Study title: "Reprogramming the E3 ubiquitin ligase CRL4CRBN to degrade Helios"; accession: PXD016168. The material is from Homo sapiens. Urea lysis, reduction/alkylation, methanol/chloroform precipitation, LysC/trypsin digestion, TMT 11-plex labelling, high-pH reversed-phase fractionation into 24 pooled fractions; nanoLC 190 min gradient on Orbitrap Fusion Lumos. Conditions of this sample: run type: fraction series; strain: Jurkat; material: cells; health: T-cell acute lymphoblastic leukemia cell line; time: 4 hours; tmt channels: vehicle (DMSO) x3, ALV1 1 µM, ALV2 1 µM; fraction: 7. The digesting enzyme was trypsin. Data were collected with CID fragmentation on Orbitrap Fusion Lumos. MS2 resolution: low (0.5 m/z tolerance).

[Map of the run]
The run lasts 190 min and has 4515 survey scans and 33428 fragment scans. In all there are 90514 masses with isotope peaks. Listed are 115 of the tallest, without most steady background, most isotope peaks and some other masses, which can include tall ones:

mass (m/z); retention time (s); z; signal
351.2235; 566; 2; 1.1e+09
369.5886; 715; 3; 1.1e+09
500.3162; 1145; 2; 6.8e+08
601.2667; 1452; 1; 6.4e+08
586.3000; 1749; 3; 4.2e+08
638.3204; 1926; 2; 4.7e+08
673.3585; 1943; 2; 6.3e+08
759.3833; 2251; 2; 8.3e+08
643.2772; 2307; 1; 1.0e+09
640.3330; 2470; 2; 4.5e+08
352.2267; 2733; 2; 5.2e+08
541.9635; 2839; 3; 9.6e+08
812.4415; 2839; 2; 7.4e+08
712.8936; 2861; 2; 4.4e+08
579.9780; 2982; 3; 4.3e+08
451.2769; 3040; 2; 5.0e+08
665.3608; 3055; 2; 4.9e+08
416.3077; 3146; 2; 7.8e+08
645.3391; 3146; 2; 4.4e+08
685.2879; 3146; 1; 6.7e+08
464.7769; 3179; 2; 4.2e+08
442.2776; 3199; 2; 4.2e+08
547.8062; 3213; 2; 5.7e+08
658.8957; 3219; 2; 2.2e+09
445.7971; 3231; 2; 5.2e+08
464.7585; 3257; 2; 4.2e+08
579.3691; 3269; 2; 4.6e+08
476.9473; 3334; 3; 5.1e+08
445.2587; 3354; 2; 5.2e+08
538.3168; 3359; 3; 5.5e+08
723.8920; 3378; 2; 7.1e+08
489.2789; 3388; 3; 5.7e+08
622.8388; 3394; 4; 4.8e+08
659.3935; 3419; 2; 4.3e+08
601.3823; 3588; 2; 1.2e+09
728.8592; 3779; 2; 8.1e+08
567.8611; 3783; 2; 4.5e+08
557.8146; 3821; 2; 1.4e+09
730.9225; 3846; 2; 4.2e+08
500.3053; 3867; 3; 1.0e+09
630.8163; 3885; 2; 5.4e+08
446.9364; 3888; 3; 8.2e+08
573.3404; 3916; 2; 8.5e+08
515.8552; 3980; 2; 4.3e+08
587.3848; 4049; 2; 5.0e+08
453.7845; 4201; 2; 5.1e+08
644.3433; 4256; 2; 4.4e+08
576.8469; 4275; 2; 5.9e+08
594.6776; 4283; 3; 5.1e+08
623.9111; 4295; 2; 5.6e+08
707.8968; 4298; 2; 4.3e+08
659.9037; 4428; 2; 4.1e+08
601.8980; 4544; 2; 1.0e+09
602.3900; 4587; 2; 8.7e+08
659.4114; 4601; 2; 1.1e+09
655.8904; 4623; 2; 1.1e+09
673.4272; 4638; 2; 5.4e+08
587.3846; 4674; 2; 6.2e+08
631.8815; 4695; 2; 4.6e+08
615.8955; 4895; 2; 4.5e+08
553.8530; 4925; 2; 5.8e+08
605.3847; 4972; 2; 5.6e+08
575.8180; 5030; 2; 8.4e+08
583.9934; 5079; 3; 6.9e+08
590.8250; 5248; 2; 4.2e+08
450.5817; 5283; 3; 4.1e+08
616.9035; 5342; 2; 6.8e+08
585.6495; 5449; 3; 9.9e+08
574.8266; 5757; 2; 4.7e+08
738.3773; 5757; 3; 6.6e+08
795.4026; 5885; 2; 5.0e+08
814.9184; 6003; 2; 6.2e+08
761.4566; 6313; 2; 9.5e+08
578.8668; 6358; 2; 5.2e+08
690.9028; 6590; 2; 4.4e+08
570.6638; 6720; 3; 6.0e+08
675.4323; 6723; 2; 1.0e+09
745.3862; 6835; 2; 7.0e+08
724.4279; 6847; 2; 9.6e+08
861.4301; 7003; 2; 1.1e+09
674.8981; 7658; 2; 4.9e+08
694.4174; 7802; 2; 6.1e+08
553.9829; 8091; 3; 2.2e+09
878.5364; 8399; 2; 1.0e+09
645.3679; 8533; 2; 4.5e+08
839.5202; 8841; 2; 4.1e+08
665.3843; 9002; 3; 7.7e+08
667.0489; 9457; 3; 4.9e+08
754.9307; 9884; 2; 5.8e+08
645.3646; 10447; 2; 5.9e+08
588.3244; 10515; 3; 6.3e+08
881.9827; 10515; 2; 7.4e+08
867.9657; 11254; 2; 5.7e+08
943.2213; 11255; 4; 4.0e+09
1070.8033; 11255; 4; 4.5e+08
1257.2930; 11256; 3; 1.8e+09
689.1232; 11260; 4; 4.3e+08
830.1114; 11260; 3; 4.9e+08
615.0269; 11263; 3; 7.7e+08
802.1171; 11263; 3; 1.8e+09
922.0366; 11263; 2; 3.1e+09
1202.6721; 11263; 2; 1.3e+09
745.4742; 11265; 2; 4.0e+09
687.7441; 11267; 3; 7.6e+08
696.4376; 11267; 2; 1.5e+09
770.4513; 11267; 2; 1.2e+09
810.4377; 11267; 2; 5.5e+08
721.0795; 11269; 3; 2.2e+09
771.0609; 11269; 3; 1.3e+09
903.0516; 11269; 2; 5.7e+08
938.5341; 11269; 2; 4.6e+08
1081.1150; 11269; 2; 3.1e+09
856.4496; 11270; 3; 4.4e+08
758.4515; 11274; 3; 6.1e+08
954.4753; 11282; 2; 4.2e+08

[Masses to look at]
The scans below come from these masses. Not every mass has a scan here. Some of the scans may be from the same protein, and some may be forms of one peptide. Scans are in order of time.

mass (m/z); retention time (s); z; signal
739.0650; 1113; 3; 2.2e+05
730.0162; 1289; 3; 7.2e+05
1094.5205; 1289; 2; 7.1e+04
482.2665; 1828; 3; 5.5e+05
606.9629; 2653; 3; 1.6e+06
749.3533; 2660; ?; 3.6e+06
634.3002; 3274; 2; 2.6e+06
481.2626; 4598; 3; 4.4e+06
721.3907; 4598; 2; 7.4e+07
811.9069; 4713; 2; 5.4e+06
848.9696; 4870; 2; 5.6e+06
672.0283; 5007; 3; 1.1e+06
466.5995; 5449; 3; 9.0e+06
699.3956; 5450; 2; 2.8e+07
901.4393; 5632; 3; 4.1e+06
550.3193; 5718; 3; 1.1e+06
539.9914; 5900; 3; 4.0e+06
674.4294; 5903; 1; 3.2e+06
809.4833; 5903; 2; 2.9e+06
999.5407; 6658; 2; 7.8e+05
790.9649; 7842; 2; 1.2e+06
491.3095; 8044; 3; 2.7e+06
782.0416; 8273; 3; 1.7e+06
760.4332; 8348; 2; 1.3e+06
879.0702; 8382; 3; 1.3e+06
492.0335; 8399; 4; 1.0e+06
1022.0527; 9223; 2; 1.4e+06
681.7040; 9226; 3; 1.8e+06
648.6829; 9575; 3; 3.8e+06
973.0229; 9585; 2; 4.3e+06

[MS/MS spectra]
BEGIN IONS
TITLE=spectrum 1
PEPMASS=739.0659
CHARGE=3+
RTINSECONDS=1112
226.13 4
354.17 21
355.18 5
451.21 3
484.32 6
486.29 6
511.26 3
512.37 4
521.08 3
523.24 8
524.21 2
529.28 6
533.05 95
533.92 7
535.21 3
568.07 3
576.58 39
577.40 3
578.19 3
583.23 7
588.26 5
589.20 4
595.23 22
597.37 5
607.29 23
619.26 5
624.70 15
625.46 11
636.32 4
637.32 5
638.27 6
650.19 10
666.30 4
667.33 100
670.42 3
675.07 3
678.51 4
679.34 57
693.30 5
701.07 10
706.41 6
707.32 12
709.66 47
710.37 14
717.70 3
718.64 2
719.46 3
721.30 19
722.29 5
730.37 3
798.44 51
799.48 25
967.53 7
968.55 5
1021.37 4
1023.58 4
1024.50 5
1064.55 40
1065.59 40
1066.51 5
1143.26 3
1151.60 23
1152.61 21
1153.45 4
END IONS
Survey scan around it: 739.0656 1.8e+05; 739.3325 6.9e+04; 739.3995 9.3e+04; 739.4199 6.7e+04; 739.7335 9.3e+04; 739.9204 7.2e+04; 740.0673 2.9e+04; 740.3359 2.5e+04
Candidate: (tmt)-QQPSQPQQPPPTQQAVAR 0.85
Protein: Ataxin-2-like protein (ATXN2L, Q8WWM7)
Annotation: 484.32 [y9^2+], 486.29 [b2], 533.05 [y10^2+], 576.58 [b8^2+], 624.70 [b9^2+], 670.42 [b4], 709.66 [y13^2+], 798.44 [b5], 799.48 [b5 iso1], 967.53 [y9], 968.55 [y9 iso1], 1023.58 [b7], 1064.55 [y10], 1151.60 [b8]

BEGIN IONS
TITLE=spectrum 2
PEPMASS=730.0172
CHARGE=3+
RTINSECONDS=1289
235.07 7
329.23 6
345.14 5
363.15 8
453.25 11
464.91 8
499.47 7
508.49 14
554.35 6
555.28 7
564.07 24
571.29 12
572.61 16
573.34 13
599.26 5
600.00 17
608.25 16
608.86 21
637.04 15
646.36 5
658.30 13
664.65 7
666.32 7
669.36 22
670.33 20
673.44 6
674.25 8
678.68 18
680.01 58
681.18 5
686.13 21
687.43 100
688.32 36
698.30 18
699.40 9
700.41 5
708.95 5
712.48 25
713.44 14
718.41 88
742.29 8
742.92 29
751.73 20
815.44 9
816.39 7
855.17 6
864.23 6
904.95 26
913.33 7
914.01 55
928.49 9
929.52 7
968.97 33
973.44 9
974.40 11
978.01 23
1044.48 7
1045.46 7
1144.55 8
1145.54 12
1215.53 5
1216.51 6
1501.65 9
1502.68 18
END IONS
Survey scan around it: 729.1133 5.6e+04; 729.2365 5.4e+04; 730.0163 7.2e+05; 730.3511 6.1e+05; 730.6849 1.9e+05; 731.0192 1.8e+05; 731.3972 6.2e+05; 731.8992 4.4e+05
Candidate: (tmt)-NVQQDNSEAGTQPQVQTD 0.99
Protein: Heat shock protein 105 kDa (HSPH1, Q92598)
Annotation: 235.07 [y2], 345.14 [y3-H2O], 363.15 [y3], 464.91 [b6^2+], 508.49 [b7^2+], 554.35 [b3-NH3], 571.29 [b3], 599.26 [b9-H2O^2+], 608.25 [b9^2+], 637.04 [b10^2+], 669.36 [y6-H2O], 687.43 [y6 or b11^2+], 742.29 [b12-H2O^2+], 751.73 [b12^2+], 815.44 [y7], 913.33 [b15^2+], 928.49 [b6], 929.52 [b6 iso1], 968.97 [b16-H2O^2+], 973.44 [y9], 1044.48 [y10], 1144.55 [b8], 1215.53 [b9], 1501.65 [b12]

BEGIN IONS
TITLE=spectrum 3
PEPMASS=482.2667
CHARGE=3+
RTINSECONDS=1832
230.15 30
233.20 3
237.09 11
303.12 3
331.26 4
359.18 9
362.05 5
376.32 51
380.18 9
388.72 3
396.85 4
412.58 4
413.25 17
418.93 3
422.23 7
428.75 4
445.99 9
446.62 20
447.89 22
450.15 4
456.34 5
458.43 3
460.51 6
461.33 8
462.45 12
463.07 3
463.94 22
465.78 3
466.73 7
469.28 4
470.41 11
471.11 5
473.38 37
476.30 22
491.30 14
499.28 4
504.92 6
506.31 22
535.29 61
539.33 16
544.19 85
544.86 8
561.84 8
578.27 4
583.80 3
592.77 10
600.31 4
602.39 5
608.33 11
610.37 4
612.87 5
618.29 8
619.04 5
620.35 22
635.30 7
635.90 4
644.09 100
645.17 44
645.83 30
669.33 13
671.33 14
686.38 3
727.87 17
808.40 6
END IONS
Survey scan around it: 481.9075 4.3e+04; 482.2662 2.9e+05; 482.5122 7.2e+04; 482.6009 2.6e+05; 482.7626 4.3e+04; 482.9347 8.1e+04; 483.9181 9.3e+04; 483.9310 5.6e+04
Candidate: (tmt)-EFYREDK(tmt) 0.99
Protein: Isoform Sp100-C of Nuclear autoantigen Sp-100 (SP100, P23497-4)
Annotation: 331.26 [a1], 359.18 [b1], 376.32 [y1], 388.72 [y4^2+], 413.25 [b4^2+], 470.41 [y5^2+], 476.30 [precursor-H2O^3+], 491.30 [y2], 506.31 [b2], 535.29 [b6^2+], 544.19 [y6^2+], 620.35 [y3], 669.33 [b3]

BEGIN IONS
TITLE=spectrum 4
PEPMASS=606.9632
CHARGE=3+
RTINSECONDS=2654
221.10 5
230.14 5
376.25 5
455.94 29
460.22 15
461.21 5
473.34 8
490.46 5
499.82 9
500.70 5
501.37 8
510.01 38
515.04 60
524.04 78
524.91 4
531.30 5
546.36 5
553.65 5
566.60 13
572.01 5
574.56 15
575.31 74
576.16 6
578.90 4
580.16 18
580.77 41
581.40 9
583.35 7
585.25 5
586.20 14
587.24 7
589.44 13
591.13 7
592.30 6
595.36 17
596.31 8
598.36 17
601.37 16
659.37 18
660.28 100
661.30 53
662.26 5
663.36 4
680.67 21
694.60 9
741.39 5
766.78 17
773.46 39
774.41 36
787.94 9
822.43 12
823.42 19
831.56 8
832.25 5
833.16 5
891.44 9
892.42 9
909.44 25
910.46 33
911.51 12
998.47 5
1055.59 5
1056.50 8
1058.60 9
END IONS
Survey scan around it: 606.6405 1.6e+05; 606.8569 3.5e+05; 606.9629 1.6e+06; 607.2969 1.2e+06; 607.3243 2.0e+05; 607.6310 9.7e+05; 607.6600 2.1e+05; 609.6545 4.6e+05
Candidate: (tmt)-DDAQYSHLGGNWAR 0.99
Protein: T-cell surface glycoprotein CD3 delta chain (CD3D, P04234)
Annotation: 455.94 [y8^2+], 460.22 [b2], 461.21 [b2 iso1], 524.04 [b7^2+], 531.30 [b3], 546.36 [y4], 580.16 [b8^2+], 585.25 [y5-H2O], 586.20 [y5-NH3], 587.24 [y5-NH3 iso1], 659.37 [b4], 660.28 [y6], 661.30 [y6 iso1], 680.67 [y12^2+], 694.60 [b11^2+], 773.46 [y7], 822.43 [b5], 891.44 [b6-H2O], 909.44 [b6], 910.46 [y8], 911.51 [y8 iso1]

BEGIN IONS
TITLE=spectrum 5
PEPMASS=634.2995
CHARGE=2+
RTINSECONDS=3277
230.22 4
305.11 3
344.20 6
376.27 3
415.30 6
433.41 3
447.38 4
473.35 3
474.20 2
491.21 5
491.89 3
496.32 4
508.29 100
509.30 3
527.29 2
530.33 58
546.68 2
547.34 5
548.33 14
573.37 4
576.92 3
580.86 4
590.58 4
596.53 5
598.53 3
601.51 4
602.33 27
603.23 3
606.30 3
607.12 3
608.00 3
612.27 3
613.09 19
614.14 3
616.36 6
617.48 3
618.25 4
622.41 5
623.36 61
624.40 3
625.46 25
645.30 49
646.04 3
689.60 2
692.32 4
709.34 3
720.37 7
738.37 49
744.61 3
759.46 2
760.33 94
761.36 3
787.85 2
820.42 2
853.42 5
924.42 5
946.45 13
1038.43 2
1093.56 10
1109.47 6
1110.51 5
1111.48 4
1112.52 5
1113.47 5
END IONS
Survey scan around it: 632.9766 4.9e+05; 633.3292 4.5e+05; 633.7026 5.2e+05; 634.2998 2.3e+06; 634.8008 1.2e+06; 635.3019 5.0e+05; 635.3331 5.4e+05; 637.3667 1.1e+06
Candidate: (tmt)-NADN(deam)DWFR 0.99
Protein: Ubiquitin-fold modifier-conjugating enzyme 1 (UFC1, Q9Y3C8)
Annotation: 344.20 [b1], 415.30 [b2], 508.29 [y3], 509.30 [y3 iso1], 530.33 [b3], 606.30 [y4-NH3], 623.36 [y4], 624.40 [y4 iso1], 625.46 [precursor-H2O^2+], 645.30 [b4], 720.37 [y5-H2O], 738.37 [y5], 760.33 [b5], 761.36 [b5 iso1], 853.42 [y6], 924.42 [y7], 946.45 [b6], 1093.56 [b7]

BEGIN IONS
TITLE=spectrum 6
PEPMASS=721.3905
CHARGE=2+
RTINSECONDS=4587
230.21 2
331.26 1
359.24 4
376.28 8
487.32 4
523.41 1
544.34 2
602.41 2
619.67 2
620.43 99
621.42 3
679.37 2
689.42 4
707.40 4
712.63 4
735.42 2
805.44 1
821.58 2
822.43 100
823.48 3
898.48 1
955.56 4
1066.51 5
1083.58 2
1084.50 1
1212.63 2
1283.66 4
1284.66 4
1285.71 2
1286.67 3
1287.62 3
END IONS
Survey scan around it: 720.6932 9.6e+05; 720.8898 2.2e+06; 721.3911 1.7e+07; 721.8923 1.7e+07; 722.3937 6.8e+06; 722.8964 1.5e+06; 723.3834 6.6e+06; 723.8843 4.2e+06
Candidate: (tmt)-EQGYDPFK(tmt) 0.99
Protein: Nucleotide triphosphate diphosphatase NUDT15 (NUDT15, Q9NV35)
Annotation: 331.26 [a1], 376.28 [y1], 487.32 [b2], 523.41 [y2], 544.34 [b3], 602.41 [y3-H2O], 620.43 [y3], 621.42 [y3 iso1], 689.42 [b4-H2O], 707.40 [b4], 712.63 [precursor-H2O^2+], 735.42 [y4], 805.44 [b5-NH3], 822.43 [b5], 823.48 [b5 iso1], 898.48 [y5], 955.56 [y6], 1066.51 [b7], 1083.58 [y7], 1084.50 [y7 iso1]

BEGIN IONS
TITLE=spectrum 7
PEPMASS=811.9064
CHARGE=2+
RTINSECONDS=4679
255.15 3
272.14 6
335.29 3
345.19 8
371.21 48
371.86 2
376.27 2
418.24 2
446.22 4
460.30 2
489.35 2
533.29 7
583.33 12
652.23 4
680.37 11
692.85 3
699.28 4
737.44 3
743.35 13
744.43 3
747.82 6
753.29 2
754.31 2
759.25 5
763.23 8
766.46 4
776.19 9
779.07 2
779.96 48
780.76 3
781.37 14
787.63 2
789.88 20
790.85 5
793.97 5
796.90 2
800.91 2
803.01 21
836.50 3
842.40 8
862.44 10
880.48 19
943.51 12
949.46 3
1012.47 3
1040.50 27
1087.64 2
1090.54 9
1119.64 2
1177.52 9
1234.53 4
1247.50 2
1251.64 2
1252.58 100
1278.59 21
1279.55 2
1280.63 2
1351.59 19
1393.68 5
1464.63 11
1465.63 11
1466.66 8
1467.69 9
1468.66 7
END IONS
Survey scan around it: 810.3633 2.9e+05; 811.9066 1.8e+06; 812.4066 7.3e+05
Candidate: (tmt)-DTSFTVC(cam)PDVPR 0.99
Protein: M-phase inducer phosphatase 3 (CDC25C, P30307)
Annotation: 255.15 [y2-NH3], 272.14 [y2], 345.19 [b1], 371.21 [y3], 418.24 [a2], 446.22 [b2], 533.29 [b3], 583.33 [y5], 680.37 [b4], 743.35 [y6], 744.43 [y6 iso1], 781.37 [b5], 803.01 [precursor-H2O^2+], 842.40 [y7], 862.44 [b6-H2O], 880.48 [b6], 943.51 [y8], 1012.47 [a7], 1040.50 [b7], 1090.54 [y9], 1119.64 [b8-H2O], 1177.52 [y10], 1234.53 [b9-H2O], 1252.58 [b9], 1278.59 [y11], 1279.55 [y11 iso1], 1351.59 [b10]

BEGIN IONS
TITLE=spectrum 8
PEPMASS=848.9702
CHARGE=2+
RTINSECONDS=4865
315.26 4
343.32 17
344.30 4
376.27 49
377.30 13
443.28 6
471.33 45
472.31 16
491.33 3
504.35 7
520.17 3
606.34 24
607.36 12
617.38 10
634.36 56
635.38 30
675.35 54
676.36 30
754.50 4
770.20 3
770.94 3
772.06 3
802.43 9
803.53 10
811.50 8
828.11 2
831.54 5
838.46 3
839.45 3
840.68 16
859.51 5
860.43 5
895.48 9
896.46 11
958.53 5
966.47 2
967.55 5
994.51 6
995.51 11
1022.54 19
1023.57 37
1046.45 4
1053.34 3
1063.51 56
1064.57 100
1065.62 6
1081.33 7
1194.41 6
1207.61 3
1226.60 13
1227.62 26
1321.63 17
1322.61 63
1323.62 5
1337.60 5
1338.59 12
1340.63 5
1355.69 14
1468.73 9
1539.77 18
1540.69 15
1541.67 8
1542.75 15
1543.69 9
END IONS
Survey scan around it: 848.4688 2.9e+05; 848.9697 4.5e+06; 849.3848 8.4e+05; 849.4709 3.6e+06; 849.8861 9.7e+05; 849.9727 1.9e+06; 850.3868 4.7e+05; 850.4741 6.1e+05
Candidate: (tmt)-LQYPAGYPSDK(tmt) 0.99
Protein: E3 ubiquitin-protein ligase UHRF2 (UHRF2, Q96PU4)
Annotation: 315.26 [a1], 343.32 [b1], 376.27 [y1], 377.30 [y1 iso1], 443.28 [a2], 471.33 [b2], 472.31 [b2 iso1], 491.33 [y2], 606.34 [a3], 617.38 [b3-NH3], 634.36 [b3], 635.38 [b3 iso1], 675.35 [y4], 676.36 [y4 iso1], 802.43 [b5], 831.54 [a6], 838.46 [y5], 859.51 [b6], 895.48 [y6], 966.47 [y7], 994.51 [a7], 1022.54 [b7], 1046.45 [y8-NH3], 1063.51 [y8], 1226.60 [y9], 1321.63 [b10], 1337.60 [y10-NH3]

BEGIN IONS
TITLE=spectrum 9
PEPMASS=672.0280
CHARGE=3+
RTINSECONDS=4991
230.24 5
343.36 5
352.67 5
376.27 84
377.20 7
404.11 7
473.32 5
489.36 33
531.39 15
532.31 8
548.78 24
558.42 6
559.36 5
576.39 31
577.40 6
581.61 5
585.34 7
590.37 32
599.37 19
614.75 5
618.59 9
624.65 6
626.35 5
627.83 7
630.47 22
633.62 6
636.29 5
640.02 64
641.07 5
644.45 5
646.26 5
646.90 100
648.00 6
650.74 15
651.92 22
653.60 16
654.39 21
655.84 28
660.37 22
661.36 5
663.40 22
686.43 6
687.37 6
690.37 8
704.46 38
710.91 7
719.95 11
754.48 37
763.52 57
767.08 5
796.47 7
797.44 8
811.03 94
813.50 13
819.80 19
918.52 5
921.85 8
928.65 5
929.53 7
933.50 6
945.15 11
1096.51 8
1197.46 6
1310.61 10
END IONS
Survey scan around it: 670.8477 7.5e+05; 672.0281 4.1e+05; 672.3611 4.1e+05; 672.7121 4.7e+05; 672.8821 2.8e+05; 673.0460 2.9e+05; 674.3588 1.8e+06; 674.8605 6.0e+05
Candidate: (tmt)-NM(ox)EQANYTIQSLK(tmt) 0.99
Protein: Charged multivesicular body protein 5 (CHMP5, Q9NZZ3)
Annotation: 376.27 [y1], 377.20 [y1 iso1], 473.32 [b2-H2O], 489.36 [y2], 548.78 [b7^2+], 558.42 [y3-H2O], 576.39 [y3], 577.40 [y3 iso1], 590.37 [b8-H2O^2+], 599.37 [b8^2+], 646.90 [b9-H2O^2+], 655.84 [b9^2+], 686.43 [y4-H2O], 687.37 [y4-NH3], 704.46 [y4], 710.91 [b10-H2O^2+], 719.95 [b10^2+], 754.48 [b11-H2O^2+], 763.52 [b11^2+], 811.03 [b12-H2O^2+], 819.80 [b12^2+], 918.52 [y6], 933.50 [b6], 1096.51 [b7], 1197.46 [b8], 1310.61 [b9]

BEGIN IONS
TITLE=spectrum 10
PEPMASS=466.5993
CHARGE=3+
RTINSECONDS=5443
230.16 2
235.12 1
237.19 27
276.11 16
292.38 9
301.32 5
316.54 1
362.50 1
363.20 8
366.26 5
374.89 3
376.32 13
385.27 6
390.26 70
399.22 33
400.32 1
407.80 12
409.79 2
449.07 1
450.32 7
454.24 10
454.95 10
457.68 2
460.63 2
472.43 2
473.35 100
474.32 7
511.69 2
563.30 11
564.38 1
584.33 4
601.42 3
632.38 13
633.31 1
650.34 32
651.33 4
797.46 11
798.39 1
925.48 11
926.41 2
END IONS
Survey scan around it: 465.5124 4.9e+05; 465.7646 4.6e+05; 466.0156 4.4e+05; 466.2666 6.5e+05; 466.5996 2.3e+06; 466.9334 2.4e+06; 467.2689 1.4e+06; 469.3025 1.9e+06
Candidate: (tmt)-EGFSFQPK(tmt) 0.99
Protein: Ribosomal protein S6 kinase beta-2 (RPS6KB2, Q9UBS0)
Annotation: 237.19 [y2^2+], 301.32 [y3^2+], 374.89 [y4^2+], 376.32 [y1], 390.26 [b5-H2O^2+], 399.22 [b5^2+], 454.24 [b6-H2O^2+], 473.35 [y2], 474.32 [y2 iso1], 563.30 [b3], 564.38 [b3 iso1], 584.33 [y3-NH3], 601.42 [y3], 632.38 [b4-H2O], 633.31 [b4-H2O iso1], 650.34 [b4], 651.33 [b4 iso1], 797.46 [b5], 798.39 [b5 iso1], 925.48 [b6], 926.41 [b6 iso1]

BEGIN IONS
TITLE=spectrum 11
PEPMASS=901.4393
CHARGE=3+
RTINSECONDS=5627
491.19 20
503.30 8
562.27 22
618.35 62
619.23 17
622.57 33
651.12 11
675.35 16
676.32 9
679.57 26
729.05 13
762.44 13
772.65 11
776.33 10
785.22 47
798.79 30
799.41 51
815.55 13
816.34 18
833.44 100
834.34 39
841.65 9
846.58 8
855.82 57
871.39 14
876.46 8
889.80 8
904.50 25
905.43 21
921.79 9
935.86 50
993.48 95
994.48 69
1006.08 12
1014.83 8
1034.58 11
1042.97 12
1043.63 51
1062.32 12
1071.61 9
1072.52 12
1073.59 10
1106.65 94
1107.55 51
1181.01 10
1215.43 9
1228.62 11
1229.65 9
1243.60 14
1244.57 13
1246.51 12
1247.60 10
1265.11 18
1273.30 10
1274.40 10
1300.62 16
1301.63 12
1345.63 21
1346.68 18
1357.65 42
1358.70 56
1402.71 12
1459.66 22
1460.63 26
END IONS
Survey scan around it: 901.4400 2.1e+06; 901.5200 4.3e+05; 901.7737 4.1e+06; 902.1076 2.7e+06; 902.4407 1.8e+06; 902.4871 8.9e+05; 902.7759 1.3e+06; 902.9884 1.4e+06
Candidate: (tmt)-LC(cam)DGSAAPASSVGGHLC(cam)GTLAGC(cam)VR 0.99
Protein: Integrator complex assembly factor BRAT1 (BRAT1, Q6PJG6)
Annotation: 491.19 [y4], 503.30 [b2], 562.27 [y5], 618.35 [b3], 619.23 [b3 iso1], 622.57 [y11^2+], 651.12 [y12^2+], 675.35 [y6 or b4], 679.57 [y13^2+], 729.05 [y14^2+], 762.44 [b5], 772.65 [y15^2+], 776.33 [y7], 798.79 [b15^2+], 833.44 [y8 or b6], 846.58 [b16-H2O^2+], 855.82 [b16^2+], 876.46 [a7], 904.50 [b7], 935.86 [y19^2+ or b17^2+], 993.48 [y9], 994.48 [y9 iso1], 1014.83 [y21^2+ or b19^2+], 1042.97 [y22^2+], 1072.52 [b9], 1073.59 [b9 iso1], 1106.65 [y10 or b21^2+], 1181.01 [y24^2+], 1228.62 [b11-H2O], 1229.65 [b11-H2O iso1], 1243.60 [y11], 1244.57 [y11 iso1], 1246.51 [b11], 1247.60 [b11 iso1], 1300.62 [y12], 1301.63 [y12 iso1], 1345.63 [b12], 1346.68 [b12 iso1], 1357.65 [y13], 1402.71 [b13], 1459.66 [b14]

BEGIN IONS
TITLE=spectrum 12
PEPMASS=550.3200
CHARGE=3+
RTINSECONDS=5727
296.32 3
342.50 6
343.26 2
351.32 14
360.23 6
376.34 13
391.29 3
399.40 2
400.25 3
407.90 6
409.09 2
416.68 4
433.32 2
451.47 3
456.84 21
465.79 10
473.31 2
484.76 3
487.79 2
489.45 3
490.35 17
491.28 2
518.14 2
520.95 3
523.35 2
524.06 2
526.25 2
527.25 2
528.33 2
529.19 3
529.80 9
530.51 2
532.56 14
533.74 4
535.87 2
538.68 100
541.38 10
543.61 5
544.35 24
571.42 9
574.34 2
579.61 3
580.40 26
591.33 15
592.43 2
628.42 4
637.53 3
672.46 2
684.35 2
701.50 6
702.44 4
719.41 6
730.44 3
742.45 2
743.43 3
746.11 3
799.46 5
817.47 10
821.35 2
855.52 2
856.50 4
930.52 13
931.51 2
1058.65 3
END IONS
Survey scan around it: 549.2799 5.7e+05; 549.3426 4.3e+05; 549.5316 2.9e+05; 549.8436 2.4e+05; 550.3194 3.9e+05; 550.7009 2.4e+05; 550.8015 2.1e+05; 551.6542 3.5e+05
Candidate: (tmt)-IWNSSLQTNK(tmt) 0.99
Protein: Carnitine O-acetyltransferase (CRAT, P43155)
Annotation: 360.23 [y4^2+], 376.34 [y1], 400.25 [b5-H2O^2+], 456.84 [b6-H2O^2+], 465.79 [b6^2+], 473.31 [y2-NH3], 490.35 [y2], 491.28 [y2 iso1], 529.80 [b7^2+], 544.35 [precursor-H2O^3+], 571.42 [b8-H2O^2+], 574.34 [y3-NH3], 580.40 [b8^2+], 591.33 [y3], 592.43 [y3 iso1], 637.53 [b9^2+], 701.50 [y4-H2O], 719.41 [y4], 730.44 [b4], 799.46 [b5-H2O], 817.47 [b5], 930.52 [b6], 931.51 [b6 iso1], 1058.65 [b7]

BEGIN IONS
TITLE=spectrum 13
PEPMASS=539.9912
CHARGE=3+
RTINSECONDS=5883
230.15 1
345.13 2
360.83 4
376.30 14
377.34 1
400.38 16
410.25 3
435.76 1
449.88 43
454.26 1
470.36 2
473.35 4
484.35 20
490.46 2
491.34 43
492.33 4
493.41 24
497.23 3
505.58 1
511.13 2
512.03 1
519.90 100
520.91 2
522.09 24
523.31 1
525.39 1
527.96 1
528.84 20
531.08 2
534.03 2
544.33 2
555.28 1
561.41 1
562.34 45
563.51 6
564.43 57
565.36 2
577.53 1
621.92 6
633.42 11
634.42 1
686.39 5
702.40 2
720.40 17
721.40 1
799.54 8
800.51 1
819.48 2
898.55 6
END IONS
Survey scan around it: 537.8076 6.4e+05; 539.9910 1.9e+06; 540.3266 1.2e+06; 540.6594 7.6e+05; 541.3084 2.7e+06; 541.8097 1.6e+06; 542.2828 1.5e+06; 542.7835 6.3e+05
Candidate: (tmt)-GISAQIVSAADK(tmt) 0.99
Protein: Vacuolar protein sorting-associated protein 8 homolog (VPS8, Q8N3P4)
Annotation: 360.83 [y5^2+], 376.30 [y1], 377.34 [y1 iso1], 400.38 [b2 or b6^2+], 410.25 [y6^2+], 449.88 [b7^2+], 473.35 [y2-H2O], 484.35 [b8-H2O^2+], 491.34 [y2], 492.33 [y2 iso1], 493.41 [b8^2+], 519.90 [b9-H2O^2+], 522.09 [y8-H2O^2+], 528.84 [b9^2+], 531.08 [y8^2+], 534.03 [precursor-H2O^3+], 544.33 [y3-H2O], 562.34 [y3], 563.51 [y3 iso1], 564.43 [b10^2+], 621.92 [b11^2+], 633.42 [y4], 634.42 [y4 iso1], 686.39 [b5], 702.40 [y5-H2O], 720.40 [y5], 721.40 [y5 iso1], 799.54 [b6], 800.51 [b6 iso1], 819.48 [y6], 898.55 [b7]

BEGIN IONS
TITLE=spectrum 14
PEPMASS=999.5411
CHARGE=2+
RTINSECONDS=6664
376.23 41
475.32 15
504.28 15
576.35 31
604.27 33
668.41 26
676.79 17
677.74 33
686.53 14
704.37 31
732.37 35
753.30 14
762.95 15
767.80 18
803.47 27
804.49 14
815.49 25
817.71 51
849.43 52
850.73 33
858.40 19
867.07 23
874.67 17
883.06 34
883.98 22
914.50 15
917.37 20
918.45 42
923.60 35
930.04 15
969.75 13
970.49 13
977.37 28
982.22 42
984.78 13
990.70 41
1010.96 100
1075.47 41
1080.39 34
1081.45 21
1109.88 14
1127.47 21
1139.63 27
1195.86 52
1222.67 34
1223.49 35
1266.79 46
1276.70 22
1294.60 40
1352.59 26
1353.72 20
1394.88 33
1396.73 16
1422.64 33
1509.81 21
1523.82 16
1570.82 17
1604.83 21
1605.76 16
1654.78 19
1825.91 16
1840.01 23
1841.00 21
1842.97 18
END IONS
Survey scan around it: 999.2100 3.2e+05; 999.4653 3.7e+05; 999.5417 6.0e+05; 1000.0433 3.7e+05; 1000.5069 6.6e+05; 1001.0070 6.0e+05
Relative to scan 9, this peptide measures about 15.99 Da lighter. Recurring here: that scan's y1, y4 and y6. Moved by the same mass: that scan's b6 to 917.37, b7 to 1080.39, b9 to 1294.60.
Candidate: (tmt)-NMEQANYTIQSLK(tmt) 0.99
Protein: Charged multivesicular body protein 5 (CHMP5, Q9NZZ3)
Annotation: 376.23 [y1], 475.32 [b2], 576.35 [y3 or a3], 604.27 [b3], 686.53 [y4-H2O], 704.37 [y4], 732.37 [b4], 803.47 [b5], 804.49 [b5 iso1], 817.71 [y5], 917.37 [b6], 918.45 [y6], 990.70 [precursor-H2O^2+], 1080.39 [b7], 1195.86 [y8], 1266.79 [y9], 1276.70 [b9-H2O], 1294.60 [b9], 1394.88 [y10], 1422.64 [b10], 1509.81 [b11], 1523.82 [y11], 1604.83 [b12-H2O], 1654.78 [y12]

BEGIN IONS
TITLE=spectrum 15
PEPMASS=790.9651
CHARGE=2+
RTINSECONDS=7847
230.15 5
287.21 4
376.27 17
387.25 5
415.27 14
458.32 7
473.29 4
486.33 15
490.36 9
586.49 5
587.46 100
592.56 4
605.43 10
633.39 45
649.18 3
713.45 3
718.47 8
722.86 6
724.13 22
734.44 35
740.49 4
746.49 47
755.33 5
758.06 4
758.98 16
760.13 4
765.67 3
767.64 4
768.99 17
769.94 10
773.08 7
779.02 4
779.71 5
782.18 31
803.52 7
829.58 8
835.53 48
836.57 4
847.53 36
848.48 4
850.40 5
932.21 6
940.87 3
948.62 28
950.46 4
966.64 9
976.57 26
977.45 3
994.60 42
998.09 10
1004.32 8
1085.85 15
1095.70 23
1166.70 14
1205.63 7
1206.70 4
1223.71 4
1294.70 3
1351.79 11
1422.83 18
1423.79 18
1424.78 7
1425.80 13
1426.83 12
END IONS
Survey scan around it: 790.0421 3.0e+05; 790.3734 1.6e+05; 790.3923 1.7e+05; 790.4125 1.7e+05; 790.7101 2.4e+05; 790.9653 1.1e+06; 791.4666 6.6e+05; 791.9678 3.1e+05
Candidate: (tmt)-GQAFITFPNK(tmt) 0.99
Protein: RNA-binding protein 41 (RBM41, Q96IZ5)
Annotation: 287.21 [b1], 376.27 [y1], 387.25 [a2], 415.27 [b2], 458.32 [a3], 473.29 [y2-NH3], 486.33 [b3], 490.36 [y2], 587.46 [y3], 605.43 [a4], 633.39 [b4], 718.47 [a5], 734.44 [y4], 746.49 [b5], 782.18 [precursor-H2O^2+], 829.58 [b6-H2O], 835.53 [y5], 836.57 [y5 iso1], 847.53 [b6], 848.48 [b6 iso1], 948.62 [y6], 966.64 [a7], 976.57 [b7-H2O], 977.45 [b7-H2O iso1], 994.60 [b7], 1095.70 [y7], 1166.70 [y8], 1205.63 [b9], 1206.70 [b9 iso1], 1294.70 [y9]

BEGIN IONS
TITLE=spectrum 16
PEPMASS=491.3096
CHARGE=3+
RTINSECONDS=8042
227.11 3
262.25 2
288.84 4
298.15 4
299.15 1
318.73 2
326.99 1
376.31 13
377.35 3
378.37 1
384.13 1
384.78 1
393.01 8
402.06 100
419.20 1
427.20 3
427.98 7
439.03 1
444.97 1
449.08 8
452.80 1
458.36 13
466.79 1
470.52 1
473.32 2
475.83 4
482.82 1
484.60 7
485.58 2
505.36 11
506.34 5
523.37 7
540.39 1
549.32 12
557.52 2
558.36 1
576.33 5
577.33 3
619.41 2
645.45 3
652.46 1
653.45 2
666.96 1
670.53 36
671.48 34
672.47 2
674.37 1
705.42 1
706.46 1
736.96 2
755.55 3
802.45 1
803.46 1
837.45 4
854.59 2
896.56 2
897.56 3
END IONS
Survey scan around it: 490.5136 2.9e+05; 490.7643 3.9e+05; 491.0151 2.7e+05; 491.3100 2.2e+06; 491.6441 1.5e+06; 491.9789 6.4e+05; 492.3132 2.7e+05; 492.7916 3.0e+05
Candidate: (tmt)-DLVLPESLK(tmt) 0.45 or (tmt)-DLVLEPSLK(tmt) 0.25
Two adjacent residues could be the other way round.
Annotation for the leading candidate: 288.84 [y3^2+], 376.31 [y1], 377.35 [y1 iso1], 402.06 [y5^2+], 458.36 [b2 or y6^2+], 549.32 [b8^2+], 576.33 [y3], 670.53 [b4], 897.56 [y6-H2O]

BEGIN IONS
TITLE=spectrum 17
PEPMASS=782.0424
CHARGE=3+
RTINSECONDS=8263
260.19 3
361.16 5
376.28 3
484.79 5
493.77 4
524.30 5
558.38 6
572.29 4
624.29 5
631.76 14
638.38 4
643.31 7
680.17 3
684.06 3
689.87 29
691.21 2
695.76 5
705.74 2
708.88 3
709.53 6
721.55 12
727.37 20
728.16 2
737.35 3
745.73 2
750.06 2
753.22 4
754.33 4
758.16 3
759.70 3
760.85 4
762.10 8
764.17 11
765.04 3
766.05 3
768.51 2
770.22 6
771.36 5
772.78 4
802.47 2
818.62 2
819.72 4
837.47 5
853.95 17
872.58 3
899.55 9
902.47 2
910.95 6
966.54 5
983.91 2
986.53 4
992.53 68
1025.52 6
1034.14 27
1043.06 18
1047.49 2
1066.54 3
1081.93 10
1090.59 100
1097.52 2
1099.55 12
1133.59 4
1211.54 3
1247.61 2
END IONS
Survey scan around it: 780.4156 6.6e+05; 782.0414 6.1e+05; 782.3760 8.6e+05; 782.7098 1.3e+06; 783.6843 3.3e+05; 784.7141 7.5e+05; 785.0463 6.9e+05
Candidate: (tmt)-DNLAQQSFNMEQANYTIQ 0.90
Protein: Charged multivesicular body protein 5 (CHMP5, Q9NZZ3)
Annotation: 260.19 [y2], 361.16 [y3], 524.30 [y4], 572.29 [b3], 638.38 [y5], 643.31 [b4], 689.87 [b10^2+], 709.53 [y6], 818.62 [b12^2+], 837.47 [y7], 853.95 [b13^2+], 899.55 [b6], 910.95 [b14^2+], 966.54 [y8], 986.53 [b7], 992.53 [b15^2+], 1034.14 [b16-H2O^2+], 1043.06 [b16^2+], 1090.59 [b17-H2O^2+], 1097.52 [y9], 1099.55 [b17^2+], 1133.59 [b8], 1211.54 [y10], 1247.61 [b9]

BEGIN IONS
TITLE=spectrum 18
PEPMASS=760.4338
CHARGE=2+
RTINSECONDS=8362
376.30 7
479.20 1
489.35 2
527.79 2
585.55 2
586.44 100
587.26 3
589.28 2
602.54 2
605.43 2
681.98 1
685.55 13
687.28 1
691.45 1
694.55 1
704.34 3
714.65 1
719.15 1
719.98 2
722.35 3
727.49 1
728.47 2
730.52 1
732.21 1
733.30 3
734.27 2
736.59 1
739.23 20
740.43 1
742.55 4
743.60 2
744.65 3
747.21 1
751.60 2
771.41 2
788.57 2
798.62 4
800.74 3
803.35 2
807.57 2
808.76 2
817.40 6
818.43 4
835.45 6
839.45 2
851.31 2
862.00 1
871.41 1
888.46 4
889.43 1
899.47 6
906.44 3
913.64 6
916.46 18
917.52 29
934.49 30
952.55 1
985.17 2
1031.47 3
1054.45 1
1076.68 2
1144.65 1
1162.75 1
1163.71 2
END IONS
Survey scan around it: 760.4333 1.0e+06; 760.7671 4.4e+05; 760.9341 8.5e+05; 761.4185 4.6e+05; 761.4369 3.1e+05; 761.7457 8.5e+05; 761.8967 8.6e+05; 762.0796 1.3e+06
Candidate: ENLSYDLVPLK(tmt) 0.99
Protein: Heat shock protein 105 kDa (HSPH1, Q92598)
Annotation: 376.30 [y1], 586.44 [y3], 587.26 [y3 iso1], 685.55 [y4], 704.34 [b6-H2O], 722.35 [b6], 751.60 [precursor-H2O^2+], 798.62 [y5], 817.40 [b7-H2O], 835.45 [b7], 906.44 [a8], 913.64 [y6], 916.46 [b8-H2O], 917.52 [b8-NH3], 934.49 [b8], 1031.47 [b9], 1076.68 [y7], 1163.71 [y8]

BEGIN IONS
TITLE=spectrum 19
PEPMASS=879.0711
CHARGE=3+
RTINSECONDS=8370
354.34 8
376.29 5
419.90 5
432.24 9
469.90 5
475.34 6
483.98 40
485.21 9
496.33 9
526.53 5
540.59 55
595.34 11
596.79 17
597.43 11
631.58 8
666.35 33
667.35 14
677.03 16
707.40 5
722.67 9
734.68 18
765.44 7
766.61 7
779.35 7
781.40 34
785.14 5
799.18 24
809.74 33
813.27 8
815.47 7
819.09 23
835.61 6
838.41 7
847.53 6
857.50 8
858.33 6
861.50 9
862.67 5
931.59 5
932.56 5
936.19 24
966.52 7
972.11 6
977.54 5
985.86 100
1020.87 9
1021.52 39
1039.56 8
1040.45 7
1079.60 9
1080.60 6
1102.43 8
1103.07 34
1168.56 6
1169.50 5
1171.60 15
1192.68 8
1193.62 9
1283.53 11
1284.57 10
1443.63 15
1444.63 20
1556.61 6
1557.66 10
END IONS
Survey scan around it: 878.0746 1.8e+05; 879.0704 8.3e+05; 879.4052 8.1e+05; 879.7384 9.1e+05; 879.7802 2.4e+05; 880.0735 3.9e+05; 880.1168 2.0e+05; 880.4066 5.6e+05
Candidate: (tmt)-HEPNMQLLC(cam)DEC(cam)NVAYHIY 0.99
Protein: E3 ubiquitin-protein ligase UHRF2 (UHRF2, Q96PU4)
Annotation: 354.34 [b4^2+], 419.90 [b5^2+], 432.24 [y3], 483.98 [b6^2+], 496.33 [b2], 540.59 [b7^2+], 595.34 [y4], 596.79 [b8^2+], 666.35 [y5], 667.35 [y5 iso1], 677.03 [b9^2+], 707.40 [b4], 722.67 [y11^2+], 734.68 [b10^2+], 765.44 [y6], 781.40 [b17^3+], 799.18 [b11^2+], 819.09 [b18^3+], 835.61 [y13^2+], 838.41 [b5], 861.50 [y7-H2O], 862.67 [y7-H2O iso1], 936.19 [b13^2+], 966.52 [b6], 985.86 [b14^2+], 1020.87 [b15^2+], 1039.56 [y8], 1079.60 [b7], 1080.60 [b7 iso1], 1102.43 [b16^2+], 1168.56 [y9], 1169.50 [y9 iso1], 1192.68 [b8], 1283.53 [y10], 1284.57 [y10 iso1], 1443.63 [y11], 1556.61 [y12]

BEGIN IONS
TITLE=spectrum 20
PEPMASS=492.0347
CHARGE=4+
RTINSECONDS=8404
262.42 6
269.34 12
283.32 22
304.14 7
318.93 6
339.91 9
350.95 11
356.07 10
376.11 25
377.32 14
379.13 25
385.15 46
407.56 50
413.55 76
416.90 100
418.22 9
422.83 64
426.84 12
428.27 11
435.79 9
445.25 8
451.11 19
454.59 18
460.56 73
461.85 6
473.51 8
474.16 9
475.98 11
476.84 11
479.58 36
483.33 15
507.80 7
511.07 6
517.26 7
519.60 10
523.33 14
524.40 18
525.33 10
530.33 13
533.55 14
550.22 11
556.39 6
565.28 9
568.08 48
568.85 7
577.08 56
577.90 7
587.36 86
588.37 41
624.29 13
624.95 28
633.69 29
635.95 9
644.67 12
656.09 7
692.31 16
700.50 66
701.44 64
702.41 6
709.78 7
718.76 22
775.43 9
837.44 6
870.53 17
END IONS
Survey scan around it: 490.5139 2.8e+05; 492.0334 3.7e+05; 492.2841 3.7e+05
Candidate: (tmt)-TPHLYSHSILGLLER 0.99
Protein: Mitogen-activated protein kinase kinase kinase kinase 1 (MAP4K1, Q92918)
Annotation: 283.32 [b3^2+], 304.14 [y2], 339.91 [b4^2+], 350.95 [y6^2+], 385.15 [b8^3+], 407.56 [y7^2+], 422.83 [b9^3+], 428.27 [b2], 451.11 [y8^2+], 460.56 [b10^3+], 479.58 [b11^3+], 519.60 [y9^2+], 524.40 [b7-H2O^2+], 530.33 [y4], 533.55 [b7^2+], 565.28 [b3], 577.08 [b8^2+], 587.36 [y5], 588.37 [y5 iso1], 633.69 [b9^2+], 644.67 [y11^2+], 700.50 [y6], 718.76 [b11^2+], 775.43 [b12^2+]

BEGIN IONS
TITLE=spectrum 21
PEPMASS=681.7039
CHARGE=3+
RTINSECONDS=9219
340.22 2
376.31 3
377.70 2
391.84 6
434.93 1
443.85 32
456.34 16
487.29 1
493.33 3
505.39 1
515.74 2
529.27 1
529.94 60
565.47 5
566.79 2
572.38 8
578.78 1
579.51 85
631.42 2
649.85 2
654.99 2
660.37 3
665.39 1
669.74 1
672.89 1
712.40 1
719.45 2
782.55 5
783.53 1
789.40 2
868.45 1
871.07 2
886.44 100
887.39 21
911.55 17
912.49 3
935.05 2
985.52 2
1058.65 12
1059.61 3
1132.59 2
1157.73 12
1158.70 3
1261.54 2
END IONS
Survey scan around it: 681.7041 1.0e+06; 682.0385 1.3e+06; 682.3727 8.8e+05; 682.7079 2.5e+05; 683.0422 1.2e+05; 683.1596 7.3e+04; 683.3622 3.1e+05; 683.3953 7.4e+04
Candidate: (tmt)-LTQPIEFVPEDEIQR 0.99
Protein: RNA-binding protein 41 (RBM41, Q96IZ5)
Annotation: 391.84 [b5^2+], 443.85 [y7^2+], 456.34 [b6^2+], 493.33 [y8^2+], 529.94 [b7^2+], 566.79 [y9^2+], 572.38 [b3], 579.51 [b8^2+], 660.37 [y5], 782.55 [b5], 783.53 [b5 iso1], 789.40 [y6], 871.07 [b13^2+], 886.44 [y7], 887.39 [y7 iso1], 911.55 [b6], 912.49 [b6 iso1], 985.52 [y8], 1058.65 [b7], 1059.61 [b7 iso1], 1132.59 [y9], 1157.73 [b8], 1158.70 [b8 iso1], 1261.54 [y10]

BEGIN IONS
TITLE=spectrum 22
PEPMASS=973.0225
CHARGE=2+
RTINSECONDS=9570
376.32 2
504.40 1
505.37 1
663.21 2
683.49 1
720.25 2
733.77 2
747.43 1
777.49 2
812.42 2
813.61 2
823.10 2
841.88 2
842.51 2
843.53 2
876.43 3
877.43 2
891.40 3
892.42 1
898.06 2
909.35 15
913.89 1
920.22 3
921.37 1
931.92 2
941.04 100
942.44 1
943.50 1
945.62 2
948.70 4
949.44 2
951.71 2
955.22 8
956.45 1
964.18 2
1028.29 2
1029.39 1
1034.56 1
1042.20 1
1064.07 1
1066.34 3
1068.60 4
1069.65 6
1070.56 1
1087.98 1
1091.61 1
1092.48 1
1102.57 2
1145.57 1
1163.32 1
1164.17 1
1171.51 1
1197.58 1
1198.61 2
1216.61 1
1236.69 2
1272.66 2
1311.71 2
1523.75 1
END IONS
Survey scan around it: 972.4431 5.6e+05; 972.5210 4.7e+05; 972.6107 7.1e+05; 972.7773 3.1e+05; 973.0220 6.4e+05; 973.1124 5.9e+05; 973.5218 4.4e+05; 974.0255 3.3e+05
Candidate: (tmt)-GAM(ox)ELEPELLLQEAR at M+1 0.40
Protein: Cytokine receptor-like factor 3 (CRLF3, Q8IUI8), if the peptide is right
Annotation: 876.43 [b6], 955.22 [b7-H2O], 1068.60 [y9], 1198.61 [b9-NH3]

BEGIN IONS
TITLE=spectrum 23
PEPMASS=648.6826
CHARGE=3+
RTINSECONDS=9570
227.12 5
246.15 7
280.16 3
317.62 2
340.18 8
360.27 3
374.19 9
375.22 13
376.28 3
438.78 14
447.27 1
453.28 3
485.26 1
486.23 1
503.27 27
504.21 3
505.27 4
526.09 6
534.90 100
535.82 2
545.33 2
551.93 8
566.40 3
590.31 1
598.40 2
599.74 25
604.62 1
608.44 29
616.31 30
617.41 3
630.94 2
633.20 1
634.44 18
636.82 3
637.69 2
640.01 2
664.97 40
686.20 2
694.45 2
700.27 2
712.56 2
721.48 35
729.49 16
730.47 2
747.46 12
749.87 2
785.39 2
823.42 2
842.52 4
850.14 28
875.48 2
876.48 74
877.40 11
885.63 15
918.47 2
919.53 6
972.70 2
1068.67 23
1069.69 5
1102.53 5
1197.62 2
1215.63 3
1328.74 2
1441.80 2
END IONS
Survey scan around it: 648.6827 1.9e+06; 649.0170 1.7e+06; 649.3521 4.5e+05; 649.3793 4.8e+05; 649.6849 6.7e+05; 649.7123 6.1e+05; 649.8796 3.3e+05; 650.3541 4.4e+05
Candidate: (tmt)-GAM(ox)ELEPELLLQEAR 0.99
Protein: Cytokine receptor-like factor 3 (CRLF3, Q8IUI8)
Annotation: 246.15 [y2], 340.18 [b2-H2O], 374.19 [b5^2+], 375.22 [y3], 376.28 [y3 iso1], 438.78 [b6^2+], 503.27 [y4], 504.21 [y4 iso1], 505.27 [b3], 534.90 [y9^2+], 551.93 [b8^2+], 599.74 [y10^2+ or b9-H2O^2+], 608.44 [b9^2+], 616.31 [y5], 617.41 [y5 iso1], 634.44 [b4], 664.97 [b10^2+], 721.48 [b11^2+], 729.49 [y6], 730.47 [y6 iso1], 747.46 [b5], 842.52 [y7], 850.14 [b13^2+], 876.48 [b6], 877.40 [b6 iso1], 885.63 [b14^2+], 1068.67 [y9], 1069.69 [y9 iso1], 1102.53 [b8], 1215.63 [b9], 1328.74 [b10], 1441.80 [b11]

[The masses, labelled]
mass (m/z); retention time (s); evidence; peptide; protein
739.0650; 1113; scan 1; (tmt)-QQPSQPQQPPPTQQAVAR; ATXN2L
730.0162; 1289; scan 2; (tmt)-NVQQDNSEAGTQPQVQTD; HSPH1
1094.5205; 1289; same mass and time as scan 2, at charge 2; (tmt)-NVQQDNSEAGTQPQVQTD; HSPH1
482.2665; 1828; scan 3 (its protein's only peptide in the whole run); (tmt)-EFYREDK(tmt); SP100 (rests on one peptide)
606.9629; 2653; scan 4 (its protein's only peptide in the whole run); (tmt)-DDAQYSHLGGNWAR; CD3D (rests on one peptide)
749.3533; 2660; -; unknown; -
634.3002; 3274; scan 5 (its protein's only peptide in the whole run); (tmt)-NADN(deam)DWFR; UFC1 (rests on one peptide)
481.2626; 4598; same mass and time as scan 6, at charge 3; (tmt)-EQGYDPFK(tmt); NUDT15
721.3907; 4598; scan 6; (tmt)-EQGYDPFK(tmt); NUDT15
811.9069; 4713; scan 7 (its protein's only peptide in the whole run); (tmt)-DTSFTVC(cam)PDVPR; CDC25C (rests on one peptide)
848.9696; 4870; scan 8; (tmt)-LQYPAGYPSDK(tmt); UHRF2
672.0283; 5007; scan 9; (tmt)-NM(ox)EQANYTIQSLK(tmt); CHMP5
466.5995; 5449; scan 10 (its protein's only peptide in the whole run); (tmt)-EGFSFQPK(tmt); RPS6KB2 (rests on one peptide)
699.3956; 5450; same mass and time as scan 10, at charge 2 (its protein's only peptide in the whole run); (tmt)-EGFSFQPK(tmt); RPS6KB2 (rests on one peptide)
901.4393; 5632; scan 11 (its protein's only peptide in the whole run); (tmt)-LC(cam)DGSAAPASSVGGHLC(cam)GTLAGC(cam)VR; BRAT1 (rests on one peptide)
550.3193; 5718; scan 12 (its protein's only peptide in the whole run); (tmt)-IWNSSLQTNK(tmt); CRAT (rests on one peptide)
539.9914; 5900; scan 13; (tmt)-GISAQIVSAADK(tmt); VPS8
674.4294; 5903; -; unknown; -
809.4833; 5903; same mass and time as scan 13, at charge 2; (tmt)-GISAQIVSAADK(tmt); VPS8
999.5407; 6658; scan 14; (tmt)-NMEQANYTIQSLK(tmt); CHMP5
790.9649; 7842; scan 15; (tmt)-GQAFITFPNK(tmt); RBM41
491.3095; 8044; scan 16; (tmt)-DLVLPESLK(tmt) (only a guess); -
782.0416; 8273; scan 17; (tmt)-DNLAQQSFNMEQANYTIQ; CHMP5
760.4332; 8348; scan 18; ENLSYDLVPLK(tmt); HSPH1
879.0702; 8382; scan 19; (tmt)-HEPNMQLLC(cam)DEC(cam)NVAYHIY; UHRF2
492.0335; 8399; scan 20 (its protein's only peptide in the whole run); (tmt)-TPHLYSHSILGLLER; MAP4K1 (rests on one peptide)
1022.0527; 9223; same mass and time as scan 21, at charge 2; (tmt)-LTQPIEFVPEDEIQR; RBM41
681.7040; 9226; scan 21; (tmt)-LTQPIEFVPEDEIQR; RBM41
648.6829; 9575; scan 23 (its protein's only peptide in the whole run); (tmt)-GAM(ox)ELEPELLLQEAR; CRLF3 (rests on one peptide)
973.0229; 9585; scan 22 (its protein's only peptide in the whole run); (tmt)-GAM(ox)ELEPELLLQEAR at M+1 (only a guess); CRLF3, if the peptide is right (rests on one peptide)

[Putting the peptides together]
- Scans 2 and 18: 2 peptides of Heat shock protein 105 kDa (HSPH1, Q92598). These scans cover residues 85-95 and 530-547 of its 858 residues.
- Scans 8 and 19: 2 peptides of E3 ubiquitin-protein ligase UHRF2 (UHRF2, Q96PU4). These scans cover residues 354-372 and 635-645 of its 802 residues.
- Scans 9, 14 and 17: 2 peptides of Charged multivesicular body protein 5 (CHMP5, Q9NZZ3). These scans cover residues 80-100 of its 219 residues.
- Scans 15 and 21: 2 peptides of RNA-binding protein 41 (RBM41, Q96IZ5). These scans cover residues 271-285 and 351-360 of its 413 residues.